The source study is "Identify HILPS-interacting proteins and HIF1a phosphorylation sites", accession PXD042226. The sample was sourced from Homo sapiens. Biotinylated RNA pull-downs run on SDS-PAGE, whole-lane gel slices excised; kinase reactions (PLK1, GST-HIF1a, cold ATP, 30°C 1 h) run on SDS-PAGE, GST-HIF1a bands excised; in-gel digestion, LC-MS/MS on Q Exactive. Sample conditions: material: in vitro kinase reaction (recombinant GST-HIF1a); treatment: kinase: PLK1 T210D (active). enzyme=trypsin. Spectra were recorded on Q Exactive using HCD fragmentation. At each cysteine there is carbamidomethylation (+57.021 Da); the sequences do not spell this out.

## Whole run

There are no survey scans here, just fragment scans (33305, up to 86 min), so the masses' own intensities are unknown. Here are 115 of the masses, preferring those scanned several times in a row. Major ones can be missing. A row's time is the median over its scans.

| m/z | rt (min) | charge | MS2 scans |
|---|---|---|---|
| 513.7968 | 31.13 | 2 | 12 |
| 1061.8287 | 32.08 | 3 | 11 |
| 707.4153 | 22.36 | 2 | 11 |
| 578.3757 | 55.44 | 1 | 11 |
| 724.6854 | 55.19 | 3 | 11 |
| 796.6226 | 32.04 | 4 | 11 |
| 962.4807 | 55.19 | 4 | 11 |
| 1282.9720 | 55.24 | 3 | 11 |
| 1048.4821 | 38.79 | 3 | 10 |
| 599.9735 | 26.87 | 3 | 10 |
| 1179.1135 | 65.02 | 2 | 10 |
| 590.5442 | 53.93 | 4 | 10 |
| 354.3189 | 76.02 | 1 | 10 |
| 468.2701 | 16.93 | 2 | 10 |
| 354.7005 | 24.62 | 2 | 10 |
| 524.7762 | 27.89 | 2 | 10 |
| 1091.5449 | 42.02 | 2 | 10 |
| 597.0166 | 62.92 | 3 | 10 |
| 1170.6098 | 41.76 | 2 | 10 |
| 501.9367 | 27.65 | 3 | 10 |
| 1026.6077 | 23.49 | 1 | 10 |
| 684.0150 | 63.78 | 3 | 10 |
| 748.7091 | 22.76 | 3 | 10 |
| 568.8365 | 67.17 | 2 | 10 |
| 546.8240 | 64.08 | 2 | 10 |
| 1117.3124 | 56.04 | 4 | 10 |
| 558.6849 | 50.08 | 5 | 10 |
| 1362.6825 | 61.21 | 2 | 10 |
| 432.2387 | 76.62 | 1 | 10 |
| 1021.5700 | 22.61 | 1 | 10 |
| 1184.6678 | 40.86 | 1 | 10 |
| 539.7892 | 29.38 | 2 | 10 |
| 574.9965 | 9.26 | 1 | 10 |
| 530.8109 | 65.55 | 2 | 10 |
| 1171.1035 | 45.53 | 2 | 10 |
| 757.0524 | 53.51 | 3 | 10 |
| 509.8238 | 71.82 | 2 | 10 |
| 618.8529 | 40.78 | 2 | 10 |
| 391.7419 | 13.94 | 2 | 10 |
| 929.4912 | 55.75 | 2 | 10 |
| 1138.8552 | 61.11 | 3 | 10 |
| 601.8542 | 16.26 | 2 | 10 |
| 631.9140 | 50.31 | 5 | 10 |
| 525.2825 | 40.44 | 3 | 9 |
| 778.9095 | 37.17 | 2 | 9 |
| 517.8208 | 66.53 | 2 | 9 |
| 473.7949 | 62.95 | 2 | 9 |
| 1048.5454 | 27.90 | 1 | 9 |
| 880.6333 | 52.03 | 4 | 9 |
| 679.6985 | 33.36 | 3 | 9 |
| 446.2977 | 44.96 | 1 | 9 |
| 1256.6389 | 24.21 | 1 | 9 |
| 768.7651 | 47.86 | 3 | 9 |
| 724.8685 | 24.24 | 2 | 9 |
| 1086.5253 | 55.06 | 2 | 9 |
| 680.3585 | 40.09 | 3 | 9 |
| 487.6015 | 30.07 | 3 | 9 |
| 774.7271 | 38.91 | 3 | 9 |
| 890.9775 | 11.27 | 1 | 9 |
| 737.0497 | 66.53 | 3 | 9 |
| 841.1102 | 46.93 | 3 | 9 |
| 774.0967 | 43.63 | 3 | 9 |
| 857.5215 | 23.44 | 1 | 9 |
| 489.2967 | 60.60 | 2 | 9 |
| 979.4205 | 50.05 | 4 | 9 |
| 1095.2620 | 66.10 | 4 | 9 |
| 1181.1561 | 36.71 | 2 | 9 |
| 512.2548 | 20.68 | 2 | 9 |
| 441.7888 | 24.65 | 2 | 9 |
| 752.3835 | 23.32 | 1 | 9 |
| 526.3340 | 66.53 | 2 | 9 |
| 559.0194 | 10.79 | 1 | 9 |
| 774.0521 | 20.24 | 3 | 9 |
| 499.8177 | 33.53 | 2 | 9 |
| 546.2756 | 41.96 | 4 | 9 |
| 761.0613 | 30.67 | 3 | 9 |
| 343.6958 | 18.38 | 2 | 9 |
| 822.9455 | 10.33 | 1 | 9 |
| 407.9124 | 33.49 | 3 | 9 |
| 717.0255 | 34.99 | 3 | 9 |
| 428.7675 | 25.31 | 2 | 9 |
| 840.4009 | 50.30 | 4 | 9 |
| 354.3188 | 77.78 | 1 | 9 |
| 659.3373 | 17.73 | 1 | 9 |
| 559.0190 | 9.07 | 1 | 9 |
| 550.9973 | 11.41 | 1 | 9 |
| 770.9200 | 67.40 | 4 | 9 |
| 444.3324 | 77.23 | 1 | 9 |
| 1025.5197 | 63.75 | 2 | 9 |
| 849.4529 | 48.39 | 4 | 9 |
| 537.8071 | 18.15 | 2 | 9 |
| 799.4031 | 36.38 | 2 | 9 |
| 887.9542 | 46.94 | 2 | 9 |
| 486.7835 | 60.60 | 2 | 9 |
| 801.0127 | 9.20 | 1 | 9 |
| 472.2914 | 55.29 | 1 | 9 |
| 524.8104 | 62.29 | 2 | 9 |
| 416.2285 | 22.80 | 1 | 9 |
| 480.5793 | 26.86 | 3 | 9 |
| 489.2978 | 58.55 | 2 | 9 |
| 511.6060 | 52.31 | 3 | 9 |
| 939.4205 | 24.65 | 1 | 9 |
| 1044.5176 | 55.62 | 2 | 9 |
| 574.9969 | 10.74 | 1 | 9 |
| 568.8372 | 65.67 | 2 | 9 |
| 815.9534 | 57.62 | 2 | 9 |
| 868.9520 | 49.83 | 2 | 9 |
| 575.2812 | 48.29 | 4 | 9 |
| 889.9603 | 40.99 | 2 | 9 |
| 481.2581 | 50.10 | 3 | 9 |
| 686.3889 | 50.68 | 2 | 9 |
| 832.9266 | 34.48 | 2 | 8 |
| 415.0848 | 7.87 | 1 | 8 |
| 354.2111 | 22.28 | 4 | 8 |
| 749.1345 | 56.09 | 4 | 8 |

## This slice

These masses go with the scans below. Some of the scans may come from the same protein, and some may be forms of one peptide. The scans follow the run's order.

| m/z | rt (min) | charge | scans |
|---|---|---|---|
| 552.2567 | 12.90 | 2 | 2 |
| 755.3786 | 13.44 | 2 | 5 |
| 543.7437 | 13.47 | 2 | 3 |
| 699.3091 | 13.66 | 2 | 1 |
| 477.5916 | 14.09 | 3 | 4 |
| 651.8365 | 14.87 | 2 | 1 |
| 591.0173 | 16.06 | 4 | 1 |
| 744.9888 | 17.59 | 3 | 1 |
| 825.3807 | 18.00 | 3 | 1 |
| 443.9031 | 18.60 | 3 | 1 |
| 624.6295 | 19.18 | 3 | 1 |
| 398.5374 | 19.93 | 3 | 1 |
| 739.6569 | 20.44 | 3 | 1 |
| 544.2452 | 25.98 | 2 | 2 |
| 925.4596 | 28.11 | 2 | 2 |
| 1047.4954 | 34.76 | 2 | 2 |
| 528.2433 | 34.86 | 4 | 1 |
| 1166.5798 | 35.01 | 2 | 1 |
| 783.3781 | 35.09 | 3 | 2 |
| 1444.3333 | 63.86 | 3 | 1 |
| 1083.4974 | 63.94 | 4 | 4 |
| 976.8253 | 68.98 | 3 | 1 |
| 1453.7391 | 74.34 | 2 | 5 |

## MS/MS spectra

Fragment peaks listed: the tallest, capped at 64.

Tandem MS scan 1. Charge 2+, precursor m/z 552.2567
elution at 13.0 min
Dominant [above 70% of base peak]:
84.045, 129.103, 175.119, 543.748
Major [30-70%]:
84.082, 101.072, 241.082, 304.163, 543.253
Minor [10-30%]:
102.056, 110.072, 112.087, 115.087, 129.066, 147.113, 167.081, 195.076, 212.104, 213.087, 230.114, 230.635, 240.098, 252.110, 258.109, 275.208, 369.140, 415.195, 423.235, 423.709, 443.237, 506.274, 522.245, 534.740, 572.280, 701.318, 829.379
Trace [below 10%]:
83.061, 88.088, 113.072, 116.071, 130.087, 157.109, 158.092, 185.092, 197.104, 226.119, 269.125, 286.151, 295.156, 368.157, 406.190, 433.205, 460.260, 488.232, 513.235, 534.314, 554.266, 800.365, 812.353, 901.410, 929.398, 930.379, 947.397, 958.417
Suggested sequence: QEQEERER (0.99)
Source protein: Drebrin (DBN1, Q16643) (or a close relative)
Assignments: 84.045 = imm. E-H2O; 101.072 = a1; 102.056 = imm. E; 112.087 = imm. R-NH3; 157.109 = y1-H2O; 158.092 = y1-NH3; 175.119 = y1; 230.114 = a2; 240.098 = b2-H2O; 241.082 = b2-NH3; 258.109 = b2; 286.151 = y2-H2O; 295.156 = y4^2+; 304.163 = y2; 368.157 = b3-H2O; 369.140 = b3-NH3; 415.195 = y6-NH3^2+; 423.709 = y6^2+; 443.237 = y3-NH3; 460.260 = y3; 488.232 = y7^2+; 543.253 = prec-H2O^2+; 543.748 = prec-NH3^2+; 572.280 = y4-NH3; 701.318 = y5-NH3; 800.365 = b6; 829.379 = y6-NH3; 901.410 = a7; 929.398 = b7; 958.417 = y7-NH3

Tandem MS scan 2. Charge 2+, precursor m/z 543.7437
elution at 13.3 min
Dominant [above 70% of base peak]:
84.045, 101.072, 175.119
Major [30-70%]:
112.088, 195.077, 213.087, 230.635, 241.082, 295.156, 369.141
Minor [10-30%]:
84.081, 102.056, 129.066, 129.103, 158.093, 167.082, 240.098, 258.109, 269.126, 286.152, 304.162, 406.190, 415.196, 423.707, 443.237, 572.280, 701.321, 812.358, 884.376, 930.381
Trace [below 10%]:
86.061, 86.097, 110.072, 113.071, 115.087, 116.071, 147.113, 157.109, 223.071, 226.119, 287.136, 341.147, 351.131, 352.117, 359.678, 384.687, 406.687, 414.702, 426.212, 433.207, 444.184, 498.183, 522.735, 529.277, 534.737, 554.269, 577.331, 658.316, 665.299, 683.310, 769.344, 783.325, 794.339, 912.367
Relative to scan 1, the neutral mass is about 17.03 Da lighter. Recurring here: that scan's y1, y2, y4^2+ and y6^2+. Shifted by that mass: scan 1's b2 to 241.082, b6 to 783.325, b7 to 912.367.
Suggested sequence: (pyro)-QEQEERER (0.99)
Source protein: Drebrin (DBN1, Q16643) (or a close relative)
Assignments: 84.045 = a1; 101.072 = imm. Q; 102.056 = imm. E; 112.088 = imm. R-NH3; 157.109 = y1-H2O; 158.093 = y1-NH3; 175.119 = y1; 213.087 = a2; 223.071 = b2-H2O; 240.098 = internal-EQ-H2O; 241.082 = b2; 258.109 = internal-EQ; 286.152 = y2-H2O; 287.136 = y2-NH3; 295.156 = y4^2+; 304.162 = y2; 341.147 = a3; 351.131 = b3-H2O; 352.117 = b3-NH3; 359.678 = y5^2+; 369.141 = b3; 414.702 = y6-H2O^2+; 415.196 = y6-NH3^2+; 423.707 = y6^2+; 443.237 = y3-NH3; 498.183 = b4; 534.737 = prec-H2O^2+; 572.280 = y4-NH3; 701.321 = y5-NH3; 783.325 = b6; 884.376 = a7; 912.367 = b7

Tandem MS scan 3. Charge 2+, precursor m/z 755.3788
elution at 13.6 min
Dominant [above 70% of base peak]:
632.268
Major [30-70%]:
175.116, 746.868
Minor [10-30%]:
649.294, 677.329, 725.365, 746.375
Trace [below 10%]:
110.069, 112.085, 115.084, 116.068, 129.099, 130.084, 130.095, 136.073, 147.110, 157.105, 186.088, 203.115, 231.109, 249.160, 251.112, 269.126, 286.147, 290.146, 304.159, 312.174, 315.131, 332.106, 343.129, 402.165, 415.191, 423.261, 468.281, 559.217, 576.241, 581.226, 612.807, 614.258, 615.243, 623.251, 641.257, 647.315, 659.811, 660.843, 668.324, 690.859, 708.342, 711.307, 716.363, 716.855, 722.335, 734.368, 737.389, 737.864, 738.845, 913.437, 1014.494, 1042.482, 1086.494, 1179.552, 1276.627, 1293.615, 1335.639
Suggested sequence: EREQQIEEHRR (0.99)
Source protein: Drebrin (DBN1, Q16643)
Assignments: 110.069 = imm. H; 175.116 = y1; 269.126 = b2-NH3; 286.147 = b2; 415.191 = b3; 468.281 = y3; 612.807 = y9^2+; 659.811 = b10-NH3^2+; 668.324 = b10^2+; 690.859 = y10^2+; 708.342 = y5-H2O; 746.375 = prec-H2O^2+; 746.868 = prec-NH3^2+; 913.437 = b7; 1042.482 = b8; 1179.552 = b9; 1335.639 = b10

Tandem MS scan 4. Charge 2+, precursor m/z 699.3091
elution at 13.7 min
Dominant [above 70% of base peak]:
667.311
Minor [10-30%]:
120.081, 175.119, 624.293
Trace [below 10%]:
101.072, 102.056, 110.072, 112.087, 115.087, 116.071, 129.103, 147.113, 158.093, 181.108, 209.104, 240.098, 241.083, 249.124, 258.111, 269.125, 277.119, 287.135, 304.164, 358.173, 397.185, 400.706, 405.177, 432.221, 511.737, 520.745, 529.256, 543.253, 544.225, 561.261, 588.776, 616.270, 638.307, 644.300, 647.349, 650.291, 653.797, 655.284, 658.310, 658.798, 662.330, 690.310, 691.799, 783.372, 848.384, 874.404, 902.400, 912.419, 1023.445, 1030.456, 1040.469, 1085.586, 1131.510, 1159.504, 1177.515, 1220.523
Suggested sequence: FEQERM(ox)EQER (0.99)
Source protein: Drebrin (DBN1, Q16643)
Assignments: 101.072 = imm. Q; 102.056 = imm. E; 112.087 = imm. R-NH3; 120.081 = imm. F; 158.093 = y1-NH3; 175.119 = y1; 249.124 = a2; 277.119 = b2; 287.135 = y2-NH3; 304.164 = y2; 405.177 = b3; 432.221 = y3; 543.253 = y4-H2O; 561.261 = y4; 644.300 = y5-CH4SO; 667.311 = prec-CH4SO^2+; 902.400 = b7-CH4SO; 1030.456 = b8-CH4SO; 1159.504 = b9-CH4SO

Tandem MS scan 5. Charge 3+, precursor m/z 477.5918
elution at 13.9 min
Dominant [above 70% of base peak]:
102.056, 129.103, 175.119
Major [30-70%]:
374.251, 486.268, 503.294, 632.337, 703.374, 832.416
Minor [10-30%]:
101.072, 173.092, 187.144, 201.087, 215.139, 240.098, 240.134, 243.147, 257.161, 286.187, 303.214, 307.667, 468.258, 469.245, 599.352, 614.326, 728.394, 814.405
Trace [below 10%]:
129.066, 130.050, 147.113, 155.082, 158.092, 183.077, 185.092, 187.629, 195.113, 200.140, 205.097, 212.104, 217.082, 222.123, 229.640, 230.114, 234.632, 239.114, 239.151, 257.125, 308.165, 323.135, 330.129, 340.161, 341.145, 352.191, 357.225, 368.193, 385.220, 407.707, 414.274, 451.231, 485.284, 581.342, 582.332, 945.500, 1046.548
Suggested sequence: KQQTLEAEEAKR (0.99)
Source protein: Drebrin (DBN1, Q16643)
Assignments: 101.072 = imm. Q; 102.056 = imm. E; 158.092 = y1-NH3; 173.092 = internal-EA-CO; 175.119 = y1; 183.077 = internal-EA-H2O; 187.144 = internal-TL-CO; 187.629 = y3^2+; 200.140 = internal-AK; 201.087 = internal-EA; 212.104 = internal-QT-H2O; 215.139 = internal-TL; 230.114 = internal-QT; 234.632 = b4-H2O^2+; 239.151 = b2-H2O; 240.134 = b2-NH3; 243.147 = y4-H2O^2+; 257.125 = internal-QQ; 257.161 = b2; 286.187 = y2-NH3; 303.214 = y2; 307.667 = y5-H2O^2+; 330.129 = internal-EAE; 352.191 = y6^2+; 357.225 = a3; 368.193 = b3-NH3; 374.251 = y3; 385.220 = b3; 407.707 = y7-H2O^2+; 468.258 = b4-H2O; 469.245 = b4-NH3; 485.284 = y4-H2O; 486.268 = b4; 503.294 = y4; 581.342 = b5-H2O; 599.352 = b5; 614.326 = y5-H2O; 632.337 = y5; 703.374 = y6; 728.394 = b6; 814.405 = y7-H2O; 832.416 = y7; 945.500 = y8; 1046.548 = y9

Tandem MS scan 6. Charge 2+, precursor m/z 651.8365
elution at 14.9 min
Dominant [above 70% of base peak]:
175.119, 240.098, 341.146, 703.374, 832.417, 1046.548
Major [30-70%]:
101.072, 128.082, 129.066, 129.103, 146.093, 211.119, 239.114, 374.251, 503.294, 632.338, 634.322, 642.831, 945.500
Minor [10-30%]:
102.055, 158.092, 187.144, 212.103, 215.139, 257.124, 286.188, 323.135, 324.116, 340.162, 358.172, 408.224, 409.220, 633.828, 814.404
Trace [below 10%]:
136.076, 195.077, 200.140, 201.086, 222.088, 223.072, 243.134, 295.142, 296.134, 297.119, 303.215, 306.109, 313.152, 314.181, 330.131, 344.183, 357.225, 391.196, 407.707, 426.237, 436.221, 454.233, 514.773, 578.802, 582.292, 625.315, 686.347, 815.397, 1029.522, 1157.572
Relative to scan 5, the neutral mass is about 128.10 Da lighter. Shared peaks include scan 5's y2, y3, y4, y5, y6, y7, y8 and y9. Shifted by that mass: scan 5's b3 to 257.124 (b2 here), b4 to 358.172 (b3 here).
Suggested sequence: QQTLEAEEAKR (0.99)
Source protein: Drebrin (DBN1, Q16643)
Assignments: 101.072 = a1; 102.055 = imm. E; 158.092 = y1-NH3; 175.119 = y1; 187.144 = internal-TL-CO; 200.140 = internal-AK; 201.086 = internal-EA; 215.139 = internal-TL; 239.114 = b2-H2O; 240.098 = b2-NH3; 243.134 = internal-LE; 257.124 = b2; 286.188 = y2-NH3; 303.215 = y2; 330.131 = internal-EAE; 340.162 = b3-H2O; 341.146 = b3-NH3; 344.183 = internal-TLE; 357.225 = y3-NH3; 358.172 = b3; 374.251 = y3; 407.707 = y7-H2O^2+; 454.233 = b4-NH3; 503.294 = y4; 514.773 = y9-H2O^2+; 578.802 = y10-H2O^2+; 582.292 = b5-H2O; 632.338 = y5; 642.831 = prec-H2O^2+; 686.347 = y6-NH3; 703.374 = y6; 814.404 = y7-H2O; 815.397 = y7-NH3; 832.417 = y7; 945.500 = y8; 1029.522 = y9-NH3; 1046.548 = y9; 1157.572 = y10-NH3

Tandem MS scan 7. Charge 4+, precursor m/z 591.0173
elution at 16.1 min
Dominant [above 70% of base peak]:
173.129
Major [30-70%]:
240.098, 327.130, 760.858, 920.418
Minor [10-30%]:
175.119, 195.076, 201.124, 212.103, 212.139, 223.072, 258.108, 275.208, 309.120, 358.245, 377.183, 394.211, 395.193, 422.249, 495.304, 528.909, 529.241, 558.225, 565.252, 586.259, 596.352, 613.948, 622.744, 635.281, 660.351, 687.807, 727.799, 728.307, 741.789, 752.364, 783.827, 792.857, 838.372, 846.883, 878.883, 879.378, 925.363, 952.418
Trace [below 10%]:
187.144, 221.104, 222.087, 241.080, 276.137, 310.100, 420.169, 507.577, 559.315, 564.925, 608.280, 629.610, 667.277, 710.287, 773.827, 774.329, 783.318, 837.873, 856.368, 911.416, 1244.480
Suggested sequence: EQSIFGDHRDEEEETHM(ox)KK (0.90)
Source protein: Drebrin (DBN1, Q16643)
Assignments: 240.098 = b2-H2O; 241.080 = b2-NH3; 258.108 = b2; 275.208 = y2; 327.130 = b3-H2O; 358.245 = y3-CH4SO; 495.304 = y4-CH4SO; 528.909 = y12^3+; 529.241 = y12^3+ M+1; 586.259 = y14^3+; 596.352 = y5-CH4SO; 635.281 = y15^3+; 660.351 = y5; 760.858 = y12-CH4SO^2+; 792.857 = y12^2+; 846.883 = y14-CH4SO^2+; 878.883 = y14^2+; 879.378 = y14^2+ M+1; 920.418 = y15-CH4SO^2+; 952.418 = y15^2+

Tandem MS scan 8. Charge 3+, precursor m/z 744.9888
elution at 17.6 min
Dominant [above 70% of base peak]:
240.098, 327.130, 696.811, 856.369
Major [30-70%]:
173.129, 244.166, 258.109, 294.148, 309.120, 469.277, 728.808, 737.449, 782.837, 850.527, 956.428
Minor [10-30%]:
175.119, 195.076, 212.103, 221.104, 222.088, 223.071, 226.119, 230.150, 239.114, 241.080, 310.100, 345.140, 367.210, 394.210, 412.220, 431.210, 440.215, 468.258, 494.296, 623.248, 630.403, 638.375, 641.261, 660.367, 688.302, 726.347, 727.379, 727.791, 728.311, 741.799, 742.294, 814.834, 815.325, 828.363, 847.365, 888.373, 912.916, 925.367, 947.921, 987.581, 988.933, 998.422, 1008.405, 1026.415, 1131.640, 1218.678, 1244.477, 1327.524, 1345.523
Compared with scan 7, the neutral mass is about 128.10 Da lighter. Shared peaks include that scan's b2. Shifted by that mass, divided by the ion's charge: scan 7's y12^2+ to 728.808 (y11^2+ here), y14^2+ to 814.834 (y13^2+ here), y15^2+ to 888.373 (y14^2+ here).
Suggested sequence: EQSIFGDHRDEEEETHM(ox)K (0.90)
Source protein: Drebrin (DBN1, Q16643)
Assignments: 230.150 = y2-CH4SO; 240.098 = b2-H2O; 241.080 = b2-NH3; 258.109 = b2; 294.148 = y2; 327.130 = b3-H2O; 345.140 = b3; 367.210 = y3-CH4SO; 431.210 = y3; 440.215 = b4-H2O; 468.258 = y4-CH4SO; 696.811 = y11-CH4SO^2+; 726.347 = y6-CH4SO; 728.808 = y11^2+; 782.837 = y13-CH4SO^2+; 814.834 = y13^2+; 856.369 = y14-CH4SO^2+; 888.373 = y14^2+
Probable co-eluting peptide: GNTSGSHIVNHLVR, 2+, precursor 745.90. Ions: 175.119 = y1; 638.375 = y5; 641.261 = b7; 850.527 = y7; 987.581 = y8; 1131.640 = y10; 1218.678 = y11

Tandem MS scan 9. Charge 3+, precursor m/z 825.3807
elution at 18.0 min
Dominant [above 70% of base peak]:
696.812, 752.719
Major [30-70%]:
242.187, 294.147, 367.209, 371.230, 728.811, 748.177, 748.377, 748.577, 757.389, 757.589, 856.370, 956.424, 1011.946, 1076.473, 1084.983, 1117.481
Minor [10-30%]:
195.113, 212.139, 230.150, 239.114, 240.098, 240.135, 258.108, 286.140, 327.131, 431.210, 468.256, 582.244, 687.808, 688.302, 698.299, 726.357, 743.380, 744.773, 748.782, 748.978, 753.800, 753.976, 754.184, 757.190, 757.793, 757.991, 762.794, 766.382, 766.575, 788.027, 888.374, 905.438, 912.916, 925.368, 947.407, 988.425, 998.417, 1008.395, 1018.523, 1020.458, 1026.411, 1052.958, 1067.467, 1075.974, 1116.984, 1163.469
Against scan 8, the neutral mass is about 241.18 Da heavier. Recurring here: that scan's y2, y3, y11^2+ and y14^2+.
Suggested sequence: LKEQSIFGDHRDEEEETHM(ox)K (0.90)
Source protein: Drebrin (DBN1, Q16643)
Assignments: 230.150 = y2-CH4SO; 242.187 = b2; 294.147 = y2; 367.209 = y3-CH4SO; 371.230 = b3; 431.210 = y3; 468.256 = y4-CH4SO; 696.812 = y11-CH4SO^2+; 728.811 = y11^2+; 856.370 = y14-CH4SO^2+; 888.374 = y14^2+; 956.424 = y16-CH4SO^2+; 988.425 = y16^2+; 1018.523 = b9; 1084.983 = y18-CH4SO^2+; 1116.984 = y18^2+; 1117.481 = y18^2+ M+1; 1163.469 = y9

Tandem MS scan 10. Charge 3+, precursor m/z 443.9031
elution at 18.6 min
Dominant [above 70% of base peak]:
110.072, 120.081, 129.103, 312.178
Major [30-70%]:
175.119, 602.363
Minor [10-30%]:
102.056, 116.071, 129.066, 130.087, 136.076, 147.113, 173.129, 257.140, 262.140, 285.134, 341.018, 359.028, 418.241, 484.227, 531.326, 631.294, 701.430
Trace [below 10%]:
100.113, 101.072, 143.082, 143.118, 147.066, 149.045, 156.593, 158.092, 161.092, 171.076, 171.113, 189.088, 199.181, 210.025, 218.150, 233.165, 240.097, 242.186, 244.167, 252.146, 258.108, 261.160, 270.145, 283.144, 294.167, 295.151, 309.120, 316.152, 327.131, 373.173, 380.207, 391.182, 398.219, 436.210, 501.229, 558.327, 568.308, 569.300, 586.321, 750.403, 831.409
Relative to scan 9, this peptide measures about 1144.43 Da lighter. Recurring here: that scan's b2. Moved by the same mass, divided by the ion's charge: scan 9's y11^2+ to 156.593 (y2^2+ here), y14^2+ to 316.152 (y5^2+ here).
Suggested sequence: LKEQSIFGDHR (0.98)
Source protein: Drebrin (DBN1, Q16643)
Assignments: 101.072 = imm. Q; 102.056 = imm. E; 110.072 = imm. H; 120.081 = imm. F; 156.593 = y2^2+; 158.092 = y1-NH3; 175.119 = y1; 233.165 = internal-IF-CO; 240.097 = internal-EQ-H2O; 242.186 = b2; 258.108 = internal-EQ; 261.160 = internal-IF; 294.167 = y2-H2O; 295.151 = y2-NH3; 312.178 = y2; 316.152 = y5^2+; 484.227 = y4; 558.327 = a5; 568.308 = b5-H2O; 569.300 = b5-NH3; 586.321 = b5; 631.294 = y5; 831.409 = y7

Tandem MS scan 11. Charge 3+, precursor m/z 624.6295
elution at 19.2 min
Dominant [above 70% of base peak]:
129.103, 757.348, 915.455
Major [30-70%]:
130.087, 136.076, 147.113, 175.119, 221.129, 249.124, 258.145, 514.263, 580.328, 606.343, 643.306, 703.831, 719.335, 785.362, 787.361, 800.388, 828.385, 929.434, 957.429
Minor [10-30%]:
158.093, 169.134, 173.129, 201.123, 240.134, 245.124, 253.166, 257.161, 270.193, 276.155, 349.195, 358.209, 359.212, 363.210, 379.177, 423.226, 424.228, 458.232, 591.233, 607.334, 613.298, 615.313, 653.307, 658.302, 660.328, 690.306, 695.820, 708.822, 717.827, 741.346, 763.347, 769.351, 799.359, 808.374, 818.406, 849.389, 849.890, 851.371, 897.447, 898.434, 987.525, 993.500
Suggested sequence: no confident match

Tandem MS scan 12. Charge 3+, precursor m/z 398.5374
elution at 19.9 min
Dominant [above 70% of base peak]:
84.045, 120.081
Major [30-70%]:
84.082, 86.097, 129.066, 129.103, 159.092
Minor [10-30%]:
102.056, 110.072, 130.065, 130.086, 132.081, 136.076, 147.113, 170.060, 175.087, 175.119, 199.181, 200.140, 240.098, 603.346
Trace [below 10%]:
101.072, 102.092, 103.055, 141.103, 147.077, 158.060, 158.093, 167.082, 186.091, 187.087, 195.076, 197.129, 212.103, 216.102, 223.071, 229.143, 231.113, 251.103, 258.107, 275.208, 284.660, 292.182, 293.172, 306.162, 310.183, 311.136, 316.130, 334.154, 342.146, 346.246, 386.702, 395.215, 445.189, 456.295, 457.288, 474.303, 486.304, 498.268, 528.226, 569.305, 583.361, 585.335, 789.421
Suggested sequence: EQFWEQAKK (0.99)
Source protein: Drebrin (DBN1, Q16643)
Assignments: 84.045 = imm. E-H2O; 84.082 = imm. K-NH3; 101.072 = imm. Q; 102.056 = a1; 120.081 = imm. F; 129.103 = y1-H2O; 130.086 = y1-NH3; 147.113 = y1; 159.092 = imm. W; 229.143 = y4-NH3^2+; 240.098 = b2-H2O; 258.107 = b2; 275.208 = y2; 293.172 = y5-H2O^2+; 346.246 = y3; 386.702 = y6-NH3^2+; 395.215 = y6^2+; 456.295 = y4-H2O; 474.303 = y4; 585.335 = y5-H2O; 603.346 = y5; 789.421 = y6

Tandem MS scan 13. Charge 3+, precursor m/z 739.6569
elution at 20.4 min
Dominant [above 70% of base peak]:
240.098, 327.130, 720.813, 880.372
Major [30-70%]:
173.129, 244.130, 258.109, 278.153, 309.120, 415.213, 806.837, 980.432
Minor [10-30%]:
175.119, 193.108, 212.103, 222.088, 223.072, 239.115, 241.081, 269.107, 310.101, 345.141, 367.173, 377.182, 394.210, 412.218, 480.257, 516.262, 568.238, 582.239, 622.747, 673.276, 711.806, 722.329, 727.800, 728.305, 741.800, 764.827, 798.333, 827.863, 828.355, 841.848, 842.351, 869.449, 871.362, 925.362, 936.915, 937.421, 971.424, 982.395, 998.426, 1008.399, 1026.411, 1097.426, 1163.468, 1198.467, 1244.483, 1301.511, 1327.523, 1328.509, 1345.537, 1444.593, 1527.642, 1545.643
Relative to scan 8, the neutral mass is about 16.00 Da lighter. Recurring here: scan 8's b2 and b3. Moved by the same mass, divided by the ion's charge: that scan's y2 to 278.153, y3 to 415.213, y11^2+ to 720.813, y13^2+ to 806.837, y14^2+ to 880.372.
Suggested sequence: EQSIFGDHRDEEEETHMK (0.90)
Source protein: Drebrin (DBN1, Q16643)
Assignments: 239.115 = internal-TH; 240.098 = b2-H2O; 241.081 = b2-NH3; 258.109 = b2; 269.107 = internal-HM; 278.153 = y2; 327.130 = b3-H2O; 345.141 = b3; 415.213 = y3; 516.262 = y4; 711.806 = y11-H2O^2+; 720.813 = y11^2+; 806.837 = y13^2+; 842.351 = b14-H2O^2+; 871.362 = y14-H2O^2+; 880.372 = y14^2+; 936.915 = y15^2+; 937.421 = y15^2+ M+1; 971.424 = y16-H2O^2+; 980.432 = y16^2+

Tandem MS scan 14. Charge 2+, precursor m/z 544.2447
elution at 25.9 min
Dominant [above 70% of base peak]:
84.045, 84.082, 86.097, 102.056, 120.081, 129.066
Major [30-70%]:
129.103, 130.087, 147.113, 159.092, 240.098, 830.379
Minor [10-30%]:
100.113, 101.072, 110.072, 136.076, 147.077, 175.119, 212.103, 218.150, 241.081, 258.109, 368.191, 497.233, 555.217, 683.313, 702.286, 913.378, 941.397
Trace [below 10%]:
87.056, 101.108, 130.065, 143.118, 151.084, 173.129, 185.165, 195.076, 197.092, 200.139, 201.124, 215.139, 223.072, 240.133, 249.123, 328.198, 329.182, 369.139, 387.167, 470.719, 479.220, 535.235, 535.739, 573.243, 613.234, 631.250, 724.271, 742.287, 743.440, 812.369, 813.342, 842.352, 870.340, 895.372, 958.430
Compared with scan 12, the neutral mass is about 106.12 Da lighter. The peaks in common include scan 12's b2 and y1. Shifted by that mass: scan 12's y5 to 497.233 (y4 here), y6 to 683.313 (y5 here).
Suggested sequence: EQFWEQAK + a sodium ion in place of a proton (+21.982 Da) (site open) (0.90)
Source protein: Drebrin (DBN1, Q16643)
Assignments: 84.045 = imm. E-H2O; 84.082 = imm. K-NH3; 101.072 = imm. Q; 101.108 = imm. K; 102.056 = a1; 120.081 = imm. F; 129.103 = y1-H2O; 130.087 = y1-NH3; 147.113 = y1; 159.092 = imm. W; 200.139 = y2-H2O; 201.124 = y2-NH3; 218.150 = y2; 240.098 = b2-H2O; 241.081 = b2-NH3; 249.123 = y4^2+; 258.109 = b2; 328.198 = y3-H2O; 329.182 = y3-NH3; 387.167 = b3-H2O; 470.719 = y7-H2O^2+; 479.220 = y4-H2O; 497.233 = y4; 535.235 = prec-H2O^2+; 535.739 = prec-H2O^2+ M+1; 573.243 = b4-H2O; 613.234 = internal-QFWE(na); 683.313 = y5; 724.271 = b5-H2O; 742.287 = b5; 812.369 = y6-H2O; 830.379 = y6; 870.340 = b6

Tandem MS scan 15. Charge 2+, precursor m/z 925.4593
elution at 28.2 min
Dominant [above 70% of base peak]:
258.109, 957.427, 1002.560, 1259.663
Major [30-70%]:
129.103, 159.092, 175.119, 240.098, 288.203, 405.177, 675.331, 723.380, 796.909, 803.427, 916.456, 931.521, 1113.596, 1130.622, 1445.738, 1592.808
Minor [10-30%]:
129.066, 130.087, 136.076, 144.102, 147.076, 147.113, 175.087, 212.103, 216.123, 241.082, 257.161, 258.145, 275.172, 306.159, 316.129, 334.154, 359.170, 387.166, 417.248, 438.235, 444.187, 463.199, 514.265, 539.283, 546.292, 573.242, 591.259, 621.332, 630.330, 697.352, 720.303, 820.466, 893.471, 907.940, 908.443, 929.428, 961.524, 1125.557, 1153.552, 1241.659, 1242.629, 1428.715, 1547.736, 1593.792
Against scan 12, this peptide measures about 656.31 Da heavier. Shared peaks include that scan's b2. Moved by the same mass: that scan's y1 to 803.427 (y6 here), y2 to 931.521 (y7 here), y3 to 1002.560 (y8 here), y4 to 1130.622 (y9 here), y5 to 1259.663 (y10 here).
Suggested sequence: EQFWEQAKKEEELR (0.99)
Source protein: Drebrin (DBN1, Q16643)
Assignments: 159.092 = imm. W; 175.119 = y1; 240.098 = b2-H2O; 241.082 = b2-NH3; 258.109 = b2; 258.145 = internal-KE; 288.203 = y2; 306.159 = internal-FW-CO; 316.129 = internal-WE; 334.154 = internal-FW; 387.166 = b3-H2O; 405.177 = b3; 417.248 = y3; 444.187 = internal-WEQ; 463.199 = internal-FWE; 546.292 = y4; 573.242 = b4-H2O; 591.259 = b4; 621.332 = y10-H2O^2+; 630.330 = y10^2+; 675.331 = y5; 720.303 = b5; 723.380 = y11^2+; 796.909 = y12^2+; 803.427 = y6; 916.456 = prec-H2O^2+; 931.521 = y7; 1002.560 = y8; 1113.596 = y9-NH3; 1130.622 = y9; 1241.659 = y10-H2O; 1242.629 = y10-NH3; 1259.663 = y10; 1428.715 = y11-NH3; 1445.738 = y11; 1592.808 = y12

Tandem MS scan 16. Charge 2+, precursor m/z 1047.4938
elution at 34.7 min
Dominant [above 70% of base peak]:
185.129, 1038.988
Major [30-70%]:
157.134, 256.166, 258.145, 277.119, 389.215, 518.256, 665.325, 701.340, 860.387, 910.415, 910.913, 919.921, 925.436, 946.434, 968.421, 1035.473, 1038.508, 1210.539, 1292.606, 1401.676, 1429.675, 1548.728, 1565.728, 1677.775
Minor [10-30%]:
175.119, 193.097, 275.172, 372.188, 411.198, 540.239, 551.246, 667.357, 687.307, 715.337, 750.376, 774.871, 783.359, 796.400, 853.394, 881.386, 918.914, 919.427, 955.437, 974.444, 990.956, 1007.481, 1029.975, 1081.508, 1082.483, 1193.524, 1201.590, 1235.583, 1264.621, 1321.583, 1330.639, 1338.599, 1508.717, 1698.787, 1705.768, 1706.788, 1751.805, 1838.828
Suggested sequence: LAASGEGGLQELSGHFENQK plus a sodium ion in place of a proton (+21.982 Da), site not determined (0.90)
Source protein: Drebrin (DBN1, Q16643)
Assignments: 157.134 = a2; 185.129 = b2; 256.166 = b3; 258.145 = y2-NH3; 275.172 = y2; 277.119 = internal-FE; 372.188 = y3-NH3; 389.215 = y3; 518.256 = y4; 665.325 = y5; 715.337 = b15^2+; 783.359 = y14^2+; 853.394 = b17^2+; 910.415 = b18^2+; 910.913 = y17-H2O^2+; 919.921 = y17^2+; 946.434 = y8; 955.437 = y18^2+; 974.444 = b19^2+; 990.956 = y19^2+; 1007.481 = a11; 1035.473 = b11; 1038.988 = prec-NH3^2+; 1193.524 = y10-NH3; 1210.539 = y10; 1235.583 = b13; 1264.621 = a14; 1292.606 = b14; 1321.583 = y11-NH3; 1338.599 = y11; 1401.676 = a15; 1429.675 = b15; 1508.717 = y13; 1548.728 = y14-NH3; 1565.728 = y14; 1677.775 = a17; 1705.768 = b17; 1751.805 = y16; 1838.828 = y17

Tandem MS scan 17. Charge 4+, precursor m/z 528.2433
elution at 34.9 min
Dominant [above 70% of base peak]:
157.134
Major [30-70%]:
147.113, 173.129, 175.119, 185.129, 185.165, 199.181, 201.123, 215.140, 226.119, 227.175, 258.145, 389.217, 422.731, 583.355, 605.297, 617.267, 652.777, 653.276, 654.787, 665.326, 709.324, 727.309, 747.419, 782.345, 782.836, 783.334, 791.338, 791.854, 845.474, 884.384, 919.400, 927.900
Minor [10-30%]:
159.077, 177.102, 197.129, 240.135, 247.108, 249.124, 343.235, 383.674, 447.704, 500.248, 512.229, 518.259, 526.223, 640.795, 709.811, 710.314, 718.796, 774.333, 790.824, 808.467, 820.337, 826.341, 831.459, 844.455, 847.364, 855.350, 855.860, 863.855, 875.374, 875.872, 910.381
Suggested sequence: LAASGEGGLQELSGHFENQK with a calcium ion in place of two protons (+37.947 Da); the site is not settled (0.40)
Source protein: Drebrin (DBN1, Q16643), if the peptide is right
Assignments: 147.113 = y1; 157.134 = a2; 185.129 = b2; 258.145 = y2-NH3; 389.217 = y3; 500.248 = y4-H2O; 518.259 = y4; 665.326 = y5; 847.364 = y15-NH3^2+; 875.374 = y16-H2O^2+; 875.872 = y16-NH3^2+; 884.384 = y16^2+; 927.900 = y17^2+

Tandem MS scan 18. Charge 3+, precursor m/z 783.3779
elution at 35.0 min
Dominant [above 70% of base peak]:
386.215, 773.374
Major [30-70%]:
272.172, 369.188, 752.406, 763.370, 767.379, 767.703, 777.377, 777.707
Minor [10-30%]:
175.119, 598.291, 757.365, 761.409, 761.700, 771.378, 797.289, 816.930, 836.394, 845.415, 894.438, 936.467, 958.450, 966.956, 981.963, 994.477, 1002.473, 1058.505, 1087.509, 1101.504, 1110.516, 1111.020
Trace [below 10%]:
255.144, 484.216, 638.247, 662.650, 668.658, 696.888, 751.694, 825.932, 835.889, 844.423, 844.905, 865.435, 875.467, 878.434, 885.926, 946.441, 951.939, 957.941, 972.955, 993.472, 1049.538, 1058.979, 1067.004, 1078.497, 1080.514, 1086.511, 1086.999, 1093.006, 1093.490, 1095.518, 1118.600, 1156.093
Suggested sequence: KSESEVEEAAAIIAQRPDNPR and a calcium ion in place of two protons (+37.947 Da), position not fixed by the fragments (0.90)
Source protein: Drebrin (DBN1, Q16643)
Assignments: 175.119 = y1; 255.144 = y2-NH3; 272.172 = y2; 369.188 = y3-NH3; 386.215 = y3; 484.216 = y4-NH3; 598.291 = y5; 668.658 = y18^3+; 696.888 = y13^2+; 752.406 = y14-H2O^2+; 761.409 = y14^2+; 777.377 = prec-H2O^3+; 777.707 = prec-NH3^3+; 835.889 = y15-H2O^2+; 836.394 = y15-NH3^2+; 844.905 = y15^2+; 865.435 = y7-NH3; 885.926 = y16-NH3^2+; 894.438 = y16^2+; 936.467 = y8-NH3; 972.955 = b18-H2O^2+; 981.963 = b18^2+; 993.472 = y18-H2O^2+; 1002.473 = y18^2+; 1049.538 = y9-NH3; 1067.004 = y19^2+; 1078.497 = b20-H2O^2+; 1087.509 = b20^2+; 1101.504 = y20-H2O^2+; 1110.516 = y20^2+; 1111.020 = y20^2+ M+1

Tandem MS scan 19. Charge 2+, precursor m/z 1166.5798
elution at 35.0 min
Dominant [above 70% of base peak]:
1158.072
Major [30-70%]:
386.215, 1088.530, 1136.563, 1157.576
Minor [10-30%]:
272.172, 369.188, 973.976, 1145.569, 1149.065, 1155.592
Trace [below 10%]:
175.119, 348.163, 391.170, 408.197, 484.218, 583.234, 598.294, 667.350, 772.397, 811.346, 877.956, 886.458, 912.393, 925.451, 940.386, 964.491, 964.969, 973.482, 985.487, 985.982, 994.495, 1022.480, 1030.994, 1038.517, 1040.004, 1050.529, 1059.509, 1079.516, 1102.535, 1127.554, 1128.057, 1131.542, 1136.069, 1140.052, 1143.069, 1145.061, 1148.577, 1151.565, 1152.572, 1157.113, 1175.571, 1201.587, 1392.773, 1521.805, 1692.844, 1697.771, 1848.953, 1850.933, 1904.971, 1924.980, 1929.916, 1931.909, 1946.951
Suggested sequence: KSESEVEEAAAIIAQRPDNPR plus a sodium ion in place of a proton (+21.982 Da), site not determined (0.40)
Source protein: Drebrin (DBN1, Q16643), if the peptide is right
Assignments: 175.119 = y1; 272.172 = y2; 369.188 = y3-NH3; 386.215 = y3; 484.218 = y4-NH3; 583.234 = b5; 598.294 = y5; 811.346 = b7; 912.393 = a8; 940.386 = b8; 964.969 = b18-H2O^2+; 973.976 = b18^2+; 1022.480 = b19-NH3^2+; 1030.994 = b19^2+; 1079.516 = b20^2+; 1102.535 = y20^2+; 1157.576 = prec-H2O^2+; 1158.072 = prec-NH3^2+; 1392.773 = y13; 1521.805 = y14; 1929.916 = b18-NH3; 1946.951 = b18

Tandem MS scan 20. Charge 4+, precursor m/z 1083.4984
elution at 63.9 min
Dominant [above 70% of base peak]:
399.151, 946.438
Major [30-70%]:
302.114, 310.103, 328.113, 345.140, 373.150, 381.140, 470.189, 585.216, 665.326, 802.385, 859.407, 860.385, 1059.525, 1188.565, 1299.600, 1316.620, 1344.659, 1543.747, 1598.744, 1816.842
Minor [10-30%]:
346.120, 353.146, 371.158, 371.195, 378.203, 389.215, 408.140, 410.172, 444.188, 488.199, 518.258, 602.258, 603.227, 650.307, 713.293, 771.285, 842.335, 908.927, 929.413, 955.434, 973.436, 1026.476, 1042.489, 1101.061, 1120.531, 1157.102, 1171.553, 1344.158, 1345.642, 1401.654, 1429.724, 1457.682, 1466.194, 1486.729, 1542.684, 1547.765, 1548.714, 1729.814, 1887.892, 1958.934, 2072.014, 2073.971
Relative to scan 16, the neutral mass is about 2236.99 Da heavier. Shared peaks include that scan's y3, y4, y5 and y8.
Suggested sequence: EESAADWALYTYEDGSDDLKLAASGEGGLQELSGHFENQK (0.99)
Source protein: Drebrin (DBN1, Q16643)
Assignments: 302.114 = internal-DW; 328.113 = b3-H2O; 345.140 = internal-SAAD; 346.120 = b3; 371.195 = internal-LQE; 373.150 = internal-ADW; 378.203 = internal-LYT; 389.215 = y3; 399.151 = b4-H2O; 408.140 = internal-YED; 444.188 = internal-AADW; 470.189 = b5-H2O; 488.199 = b5; 518.258 = y4; 585.216 = b6-H2O; 603.227 = b6; 650.307 = y11-NH3^2+; 665.326 = y5; 771.285 = b7-H2O; 802.385 = y6; 842.335 = b8-H2O; 859.407 = y7; 908.927 = y17^2+; 929.413 = y8-NH3; 946.438 = y8; 973.436 = b9; 1042.489 = y9-NH3; 1059.525 = y9; 1157.102 = y22^2+; 1171.553 = y10-NH3; 1188.565 = y10; 1299.600 = y11-NH3; 1316.620 = y11; 1344.158 = y26^2+; 1344.659 = y26^2+ M+1; 1401.654 = y27^2+; 1429.724 = y12; 1457.682 = y28-NH3^2+; 1466.194 = y28^2+; 1486.729 = y13; 1543.747 = y14; 1729.814 = y16; 1816.842 = y17; 1887.892 = y18; 1958.934 = y19; 2072.014 = y20

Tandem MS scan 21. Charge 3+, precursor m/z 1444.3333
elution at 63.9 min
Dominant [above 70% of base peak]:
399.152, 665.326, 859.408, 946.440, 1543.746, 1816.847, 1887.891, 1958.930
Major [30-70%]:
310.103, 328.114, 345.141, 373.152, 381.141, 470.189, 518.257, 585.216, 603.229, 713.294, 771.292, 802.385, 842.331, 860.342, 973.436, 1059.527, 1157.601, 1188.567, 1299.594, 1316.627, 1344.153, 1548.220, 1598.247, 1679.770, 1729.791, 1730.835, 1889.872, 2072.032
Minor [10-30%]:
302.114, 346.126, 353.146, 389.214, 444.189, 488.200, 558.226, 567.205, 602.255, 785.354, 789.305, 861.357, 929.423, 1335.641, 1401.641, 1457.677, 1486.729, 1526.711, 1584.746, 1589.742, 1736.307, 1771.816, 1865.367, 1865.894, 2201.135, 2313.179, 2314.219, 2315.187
The same neutral mass as scan 20, in a different charge state and at about the same time. Recurring here: that scan's y11, y13, y14, y17, y18, y19, y20 and y26^2+.
Suggested sequence: EESAADWALYTYEDGSDDLKLAASGEGGLQELSGHFENQK (0.99)
Source protein: Drebrin (DBN1, Q16643)
Assignments: 302.114 = internal-DW; 328.114 = b3-H2O; 345.141 = internal-SAAD; 346.126 = b3; 373.152 = internal-ADW; 389.214 = y3; 399.152 = b4-H2O; 444.189 = internal-AADW; 470.189 = b5-H2O; 488.200 = b5; 518.257 = y4; 585.216 = b6-H2O; 603.229 = b6; 665.326 = y5; 771.292 = b7-H2O; 785.354 = y6-NH3; 789.305 = b7; 802.385 = y6; 842.331 = b8-H2O; 859.408 = y7; 860.342 = b8; 929.423 = y8-NH3; 946.440 = y8; 973.436 = b9; 1059.527 = y9; 1188.567 = y10; 1299.594 = y11-NH3; 1316.627 = y11; 1335.641 = y26-NH3^2+; 1344.153 = y26^2+; 1457.677 = y28-NH3^2+; 1486.729 = y13; 1526.711 = y14-NH3; 1543.746 = y14; 1589.742 = y30-NH3^2+; 1598.247 = y30^2+; 1679.770 = y31^2+; 1736.307 = y32^2+; 1771.816 = y33^2+; 1816.847 = y17; 1887.891 = y18; 1958.930 = y19; 2072.032 = y20; 2313.179 = y22

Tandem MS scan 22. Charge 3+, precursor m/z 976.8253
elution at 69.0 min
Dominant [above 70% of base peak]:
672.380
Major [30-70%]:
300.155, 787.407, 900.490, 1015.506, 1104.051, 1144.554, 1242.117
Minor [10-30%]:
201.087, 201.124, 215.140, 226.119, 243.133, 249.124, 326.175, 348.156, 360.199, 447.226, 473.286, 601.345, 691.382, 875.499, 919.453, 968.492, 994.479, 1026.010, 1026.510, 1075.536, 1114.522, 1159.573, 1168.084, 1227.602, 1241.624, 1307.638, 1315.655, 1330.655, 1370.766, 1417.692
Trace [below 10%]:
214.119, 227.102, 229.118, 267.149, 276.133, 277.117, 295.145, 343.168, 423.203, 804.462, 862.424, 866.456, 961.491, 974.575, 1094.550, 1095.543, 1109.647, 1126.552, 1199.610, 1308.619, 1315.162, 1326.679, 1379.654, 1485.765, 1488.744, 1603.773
Suggested sequence: VAEFFQGVDVIVNASSVEDIDAGAIGQR with a sodium ion in place of a proton (+21.982 Da); the site is not settled (0.90)
Source protein: Drebrin (DBN1, Q16643)
Assignments: 201.087 = internal-AE; 201.124 = internal-VE-CO; 214.119 = internal-VN; 229.118 = internal-VE; 249.124 = internal-EF-CO; 267.149 = internal-FF-CO; 276.133 = internal-FQ; 277.117 = internal-EF; 295.145 = internal-FF; 300.155 = b3; 343.168 = y3-NH3; 348.156 = internal-AEF; 360.199 = y3; 423.203 = internal-FFQ; 447.226 = b4; 473.286 = y4; 601.345 = y6; 672.380 = y7; 787.407 = y8; 900.490 = y9; 1015.506 = y10; 1026.010 = y20^2+; 1026.510 = y20^2+ M+1; 1075.536 = y21^2+; 1095.543 = y22-NH3^2+; 1104.051 = y22^2+; 1114.522 = b10; 1126.552 = y11-H2O; 1144.554 = y11; 1159.573 = y23-NH3^2+; 1168.084 = y23^2+; 1199.610 = a11; 1227.602 = b11; 1241.624 = y24^2+; 1242.117 = y24^2+ M+1; 1315.162 = y25^2+; 1315.655 = y25^2+ M+1; 1326.679 = b12; 1330.655 = y13; 1379.654 = y26^2+; 1417.692 = y14; 1488.744 = y15

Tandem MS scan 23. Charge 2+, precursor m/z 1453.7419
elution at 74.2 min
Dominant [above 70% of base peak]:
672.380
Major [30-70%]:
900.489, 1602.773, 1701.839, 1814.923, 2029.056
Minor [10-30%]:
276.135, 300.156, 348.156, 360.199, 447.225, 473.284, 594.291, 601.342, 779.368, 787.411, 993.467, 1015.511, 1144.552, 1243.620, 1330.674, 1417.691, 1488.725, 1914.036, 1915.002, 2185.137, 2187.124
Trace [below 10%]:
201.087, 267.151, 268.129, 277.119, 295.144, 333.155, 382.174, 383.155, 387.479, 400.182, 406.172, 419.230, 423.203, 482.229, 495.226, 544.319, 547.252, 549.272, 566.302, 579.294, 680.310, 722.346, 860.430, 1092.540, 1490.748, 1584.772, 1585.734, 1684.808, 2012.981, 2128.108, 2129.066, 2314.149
Against scan 22, the neutral mass is about 21.98 Da lighter. The peaks in common include that scan's y7, y8, y9, y10, y11, y13, y14 and y15. Shifted by that mass: scan 22's b10 to 1092.540.
Suggested sequence: VAEFFQGVDVIVNASSVEDIDAGAIGQR (0.99)
Source protein: Drebrin (DBN1, Q16643)
Assignments: 201.087 = internal-AE; 267.151 = internal-FF-CO; 276.135 = internal-FQ; 277.119 = internal-EF; 295.144 = internal-FF; 300.156 = b3; 333.155 = internal-FQG; 348.156 = internal-AEF; 360.199 = y3; 400.182 = internal-QGVD; 419.230 = a4; 423.203 = internal-FFQ; 447.225 = b4; 473.284 = y4; 495.226 = internal-AEFF; 544.319 = y5; 594.291 = b5; 601.342 = y6; 672.380 = y7; 722.346 = b6; 779.368 = b7; 787.411 = y8; 860.430 = b8-H2O; 900.489 = y9; 993.467 = b9; 1015.511 = y10; 1092.540 = b10; 1144.552 = y11; 1243.620 = y12; 1330.674 = y13; 1417.691 = y14; 1488.725 = y15; 1584.772 = y16-H2O; 1585.734 = y16-NH3; 1602.773 = y16; 1684.808 = y17-NH3; 1701.839 = y17; 1814.923 = y18; 2128.108 = y21; 2185.137 = y22

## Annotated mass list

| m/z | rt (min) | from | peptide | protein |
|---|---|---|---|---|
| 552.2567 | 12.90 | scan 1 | QEQEERER | DBN1 (or a close relative) |
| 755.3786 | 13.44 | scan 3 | EREQQIEEHRR | DBN1 |
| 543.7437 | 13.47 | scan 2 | (pyro)-QEQEERER | DBN1 (or a close relative) |
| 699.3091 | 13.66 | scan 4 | FEQERM(ox)EQER | DBN1 |
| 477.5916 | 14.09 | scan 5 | KQQTLEAEEAKR | DBN1 |
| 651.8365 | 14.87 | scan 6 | QQTLEAEEAKR | DBN1 |
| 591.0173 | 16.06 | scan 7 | EQSIFGDHRDEEEETHM(ox)KK | DBN1 |
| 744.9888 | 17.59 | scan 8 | EQSIFGDHRDEEEETHM(ox)K | DBN1 |
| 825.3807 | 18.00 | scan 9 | LKEQSIFGDHRDEEEETHM(ox)K | DBN1 |
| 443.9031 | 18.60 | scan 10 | LKEQSIFGDHR | DBN1 |
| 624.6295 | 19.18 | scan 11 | no label | - |
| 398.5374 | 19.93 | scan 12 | EQFWEQAKK | DBN1 |
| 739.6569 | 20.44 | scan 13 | EQSIFGDHRDEEEETHMK | DBN1 |
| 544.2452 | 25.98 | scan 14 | EQFWEQAK, carrying a sodium ion in place of a proton (+21.982 Da) at an undetermined site | DBN1 |
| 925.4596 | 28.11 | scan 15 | EQFWEQAKKEEELR | DBN1 |
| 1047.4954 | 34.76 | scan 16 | LAASGEGGLQELSGHFENQK with a sodium ion in place of a proton (+21.982 Da) (unlocalised) | DBN1 |
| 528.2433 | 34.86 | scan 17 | LAASGEGGLQELSGHFENQK with a calcium ion in place of two protons (+37.947 Da); the site is not settled (only a guess) | DBN1, if the peptide is right |
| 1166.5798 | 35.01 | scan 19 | KSESEVEEAAAIIAQRPDNPR and a sodium ion in place of a proton (+21.982 Da), position not fixed by the fragments (only a guess) | DBN1, if the peptide is right |
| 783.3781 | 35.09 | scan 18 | KSESEVEEAAAIIAQRPDNPR + a calcium ion in place of two protons (+37.947 Da) (site open) | DBN1 |
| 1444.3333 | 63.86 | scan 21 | EESAADWALYTYEDGSDDLKLAASGEGGLQELSGHFENQK | DBN1 |
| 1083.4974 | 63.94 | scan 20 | EESAADWALYTYEDGSDDLKLAASGEGGLQELSGHFENQK | DBN1 |
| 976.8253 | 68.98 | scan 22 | VAEFFQGVDVIVNASSVEDIDAGAIGQR, carrying a sodium ion in place of a proton (+21.982 Da) at an undetermined site | DBN1 |
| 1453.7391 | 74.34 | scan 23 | VAEFFQGVDVIVNASSVEDIDAGAIGQR | DBN1 |

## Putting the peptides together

- Scans 1, 2, 3, 4, 5, 6, 7, 8, 9, 10, 12, 13, 14, 15, 16, 18, 20, 21, 22 and 23: 16 peptides of Drebrin (DBN1, Q16643). These scans cover residues 23-62, 105-132, 178-191, 206-223, 227-249 and 251-291 of its 649 residues. 1 of the peptides could also come from a close relative. Scans 17 and 19 may belong here too.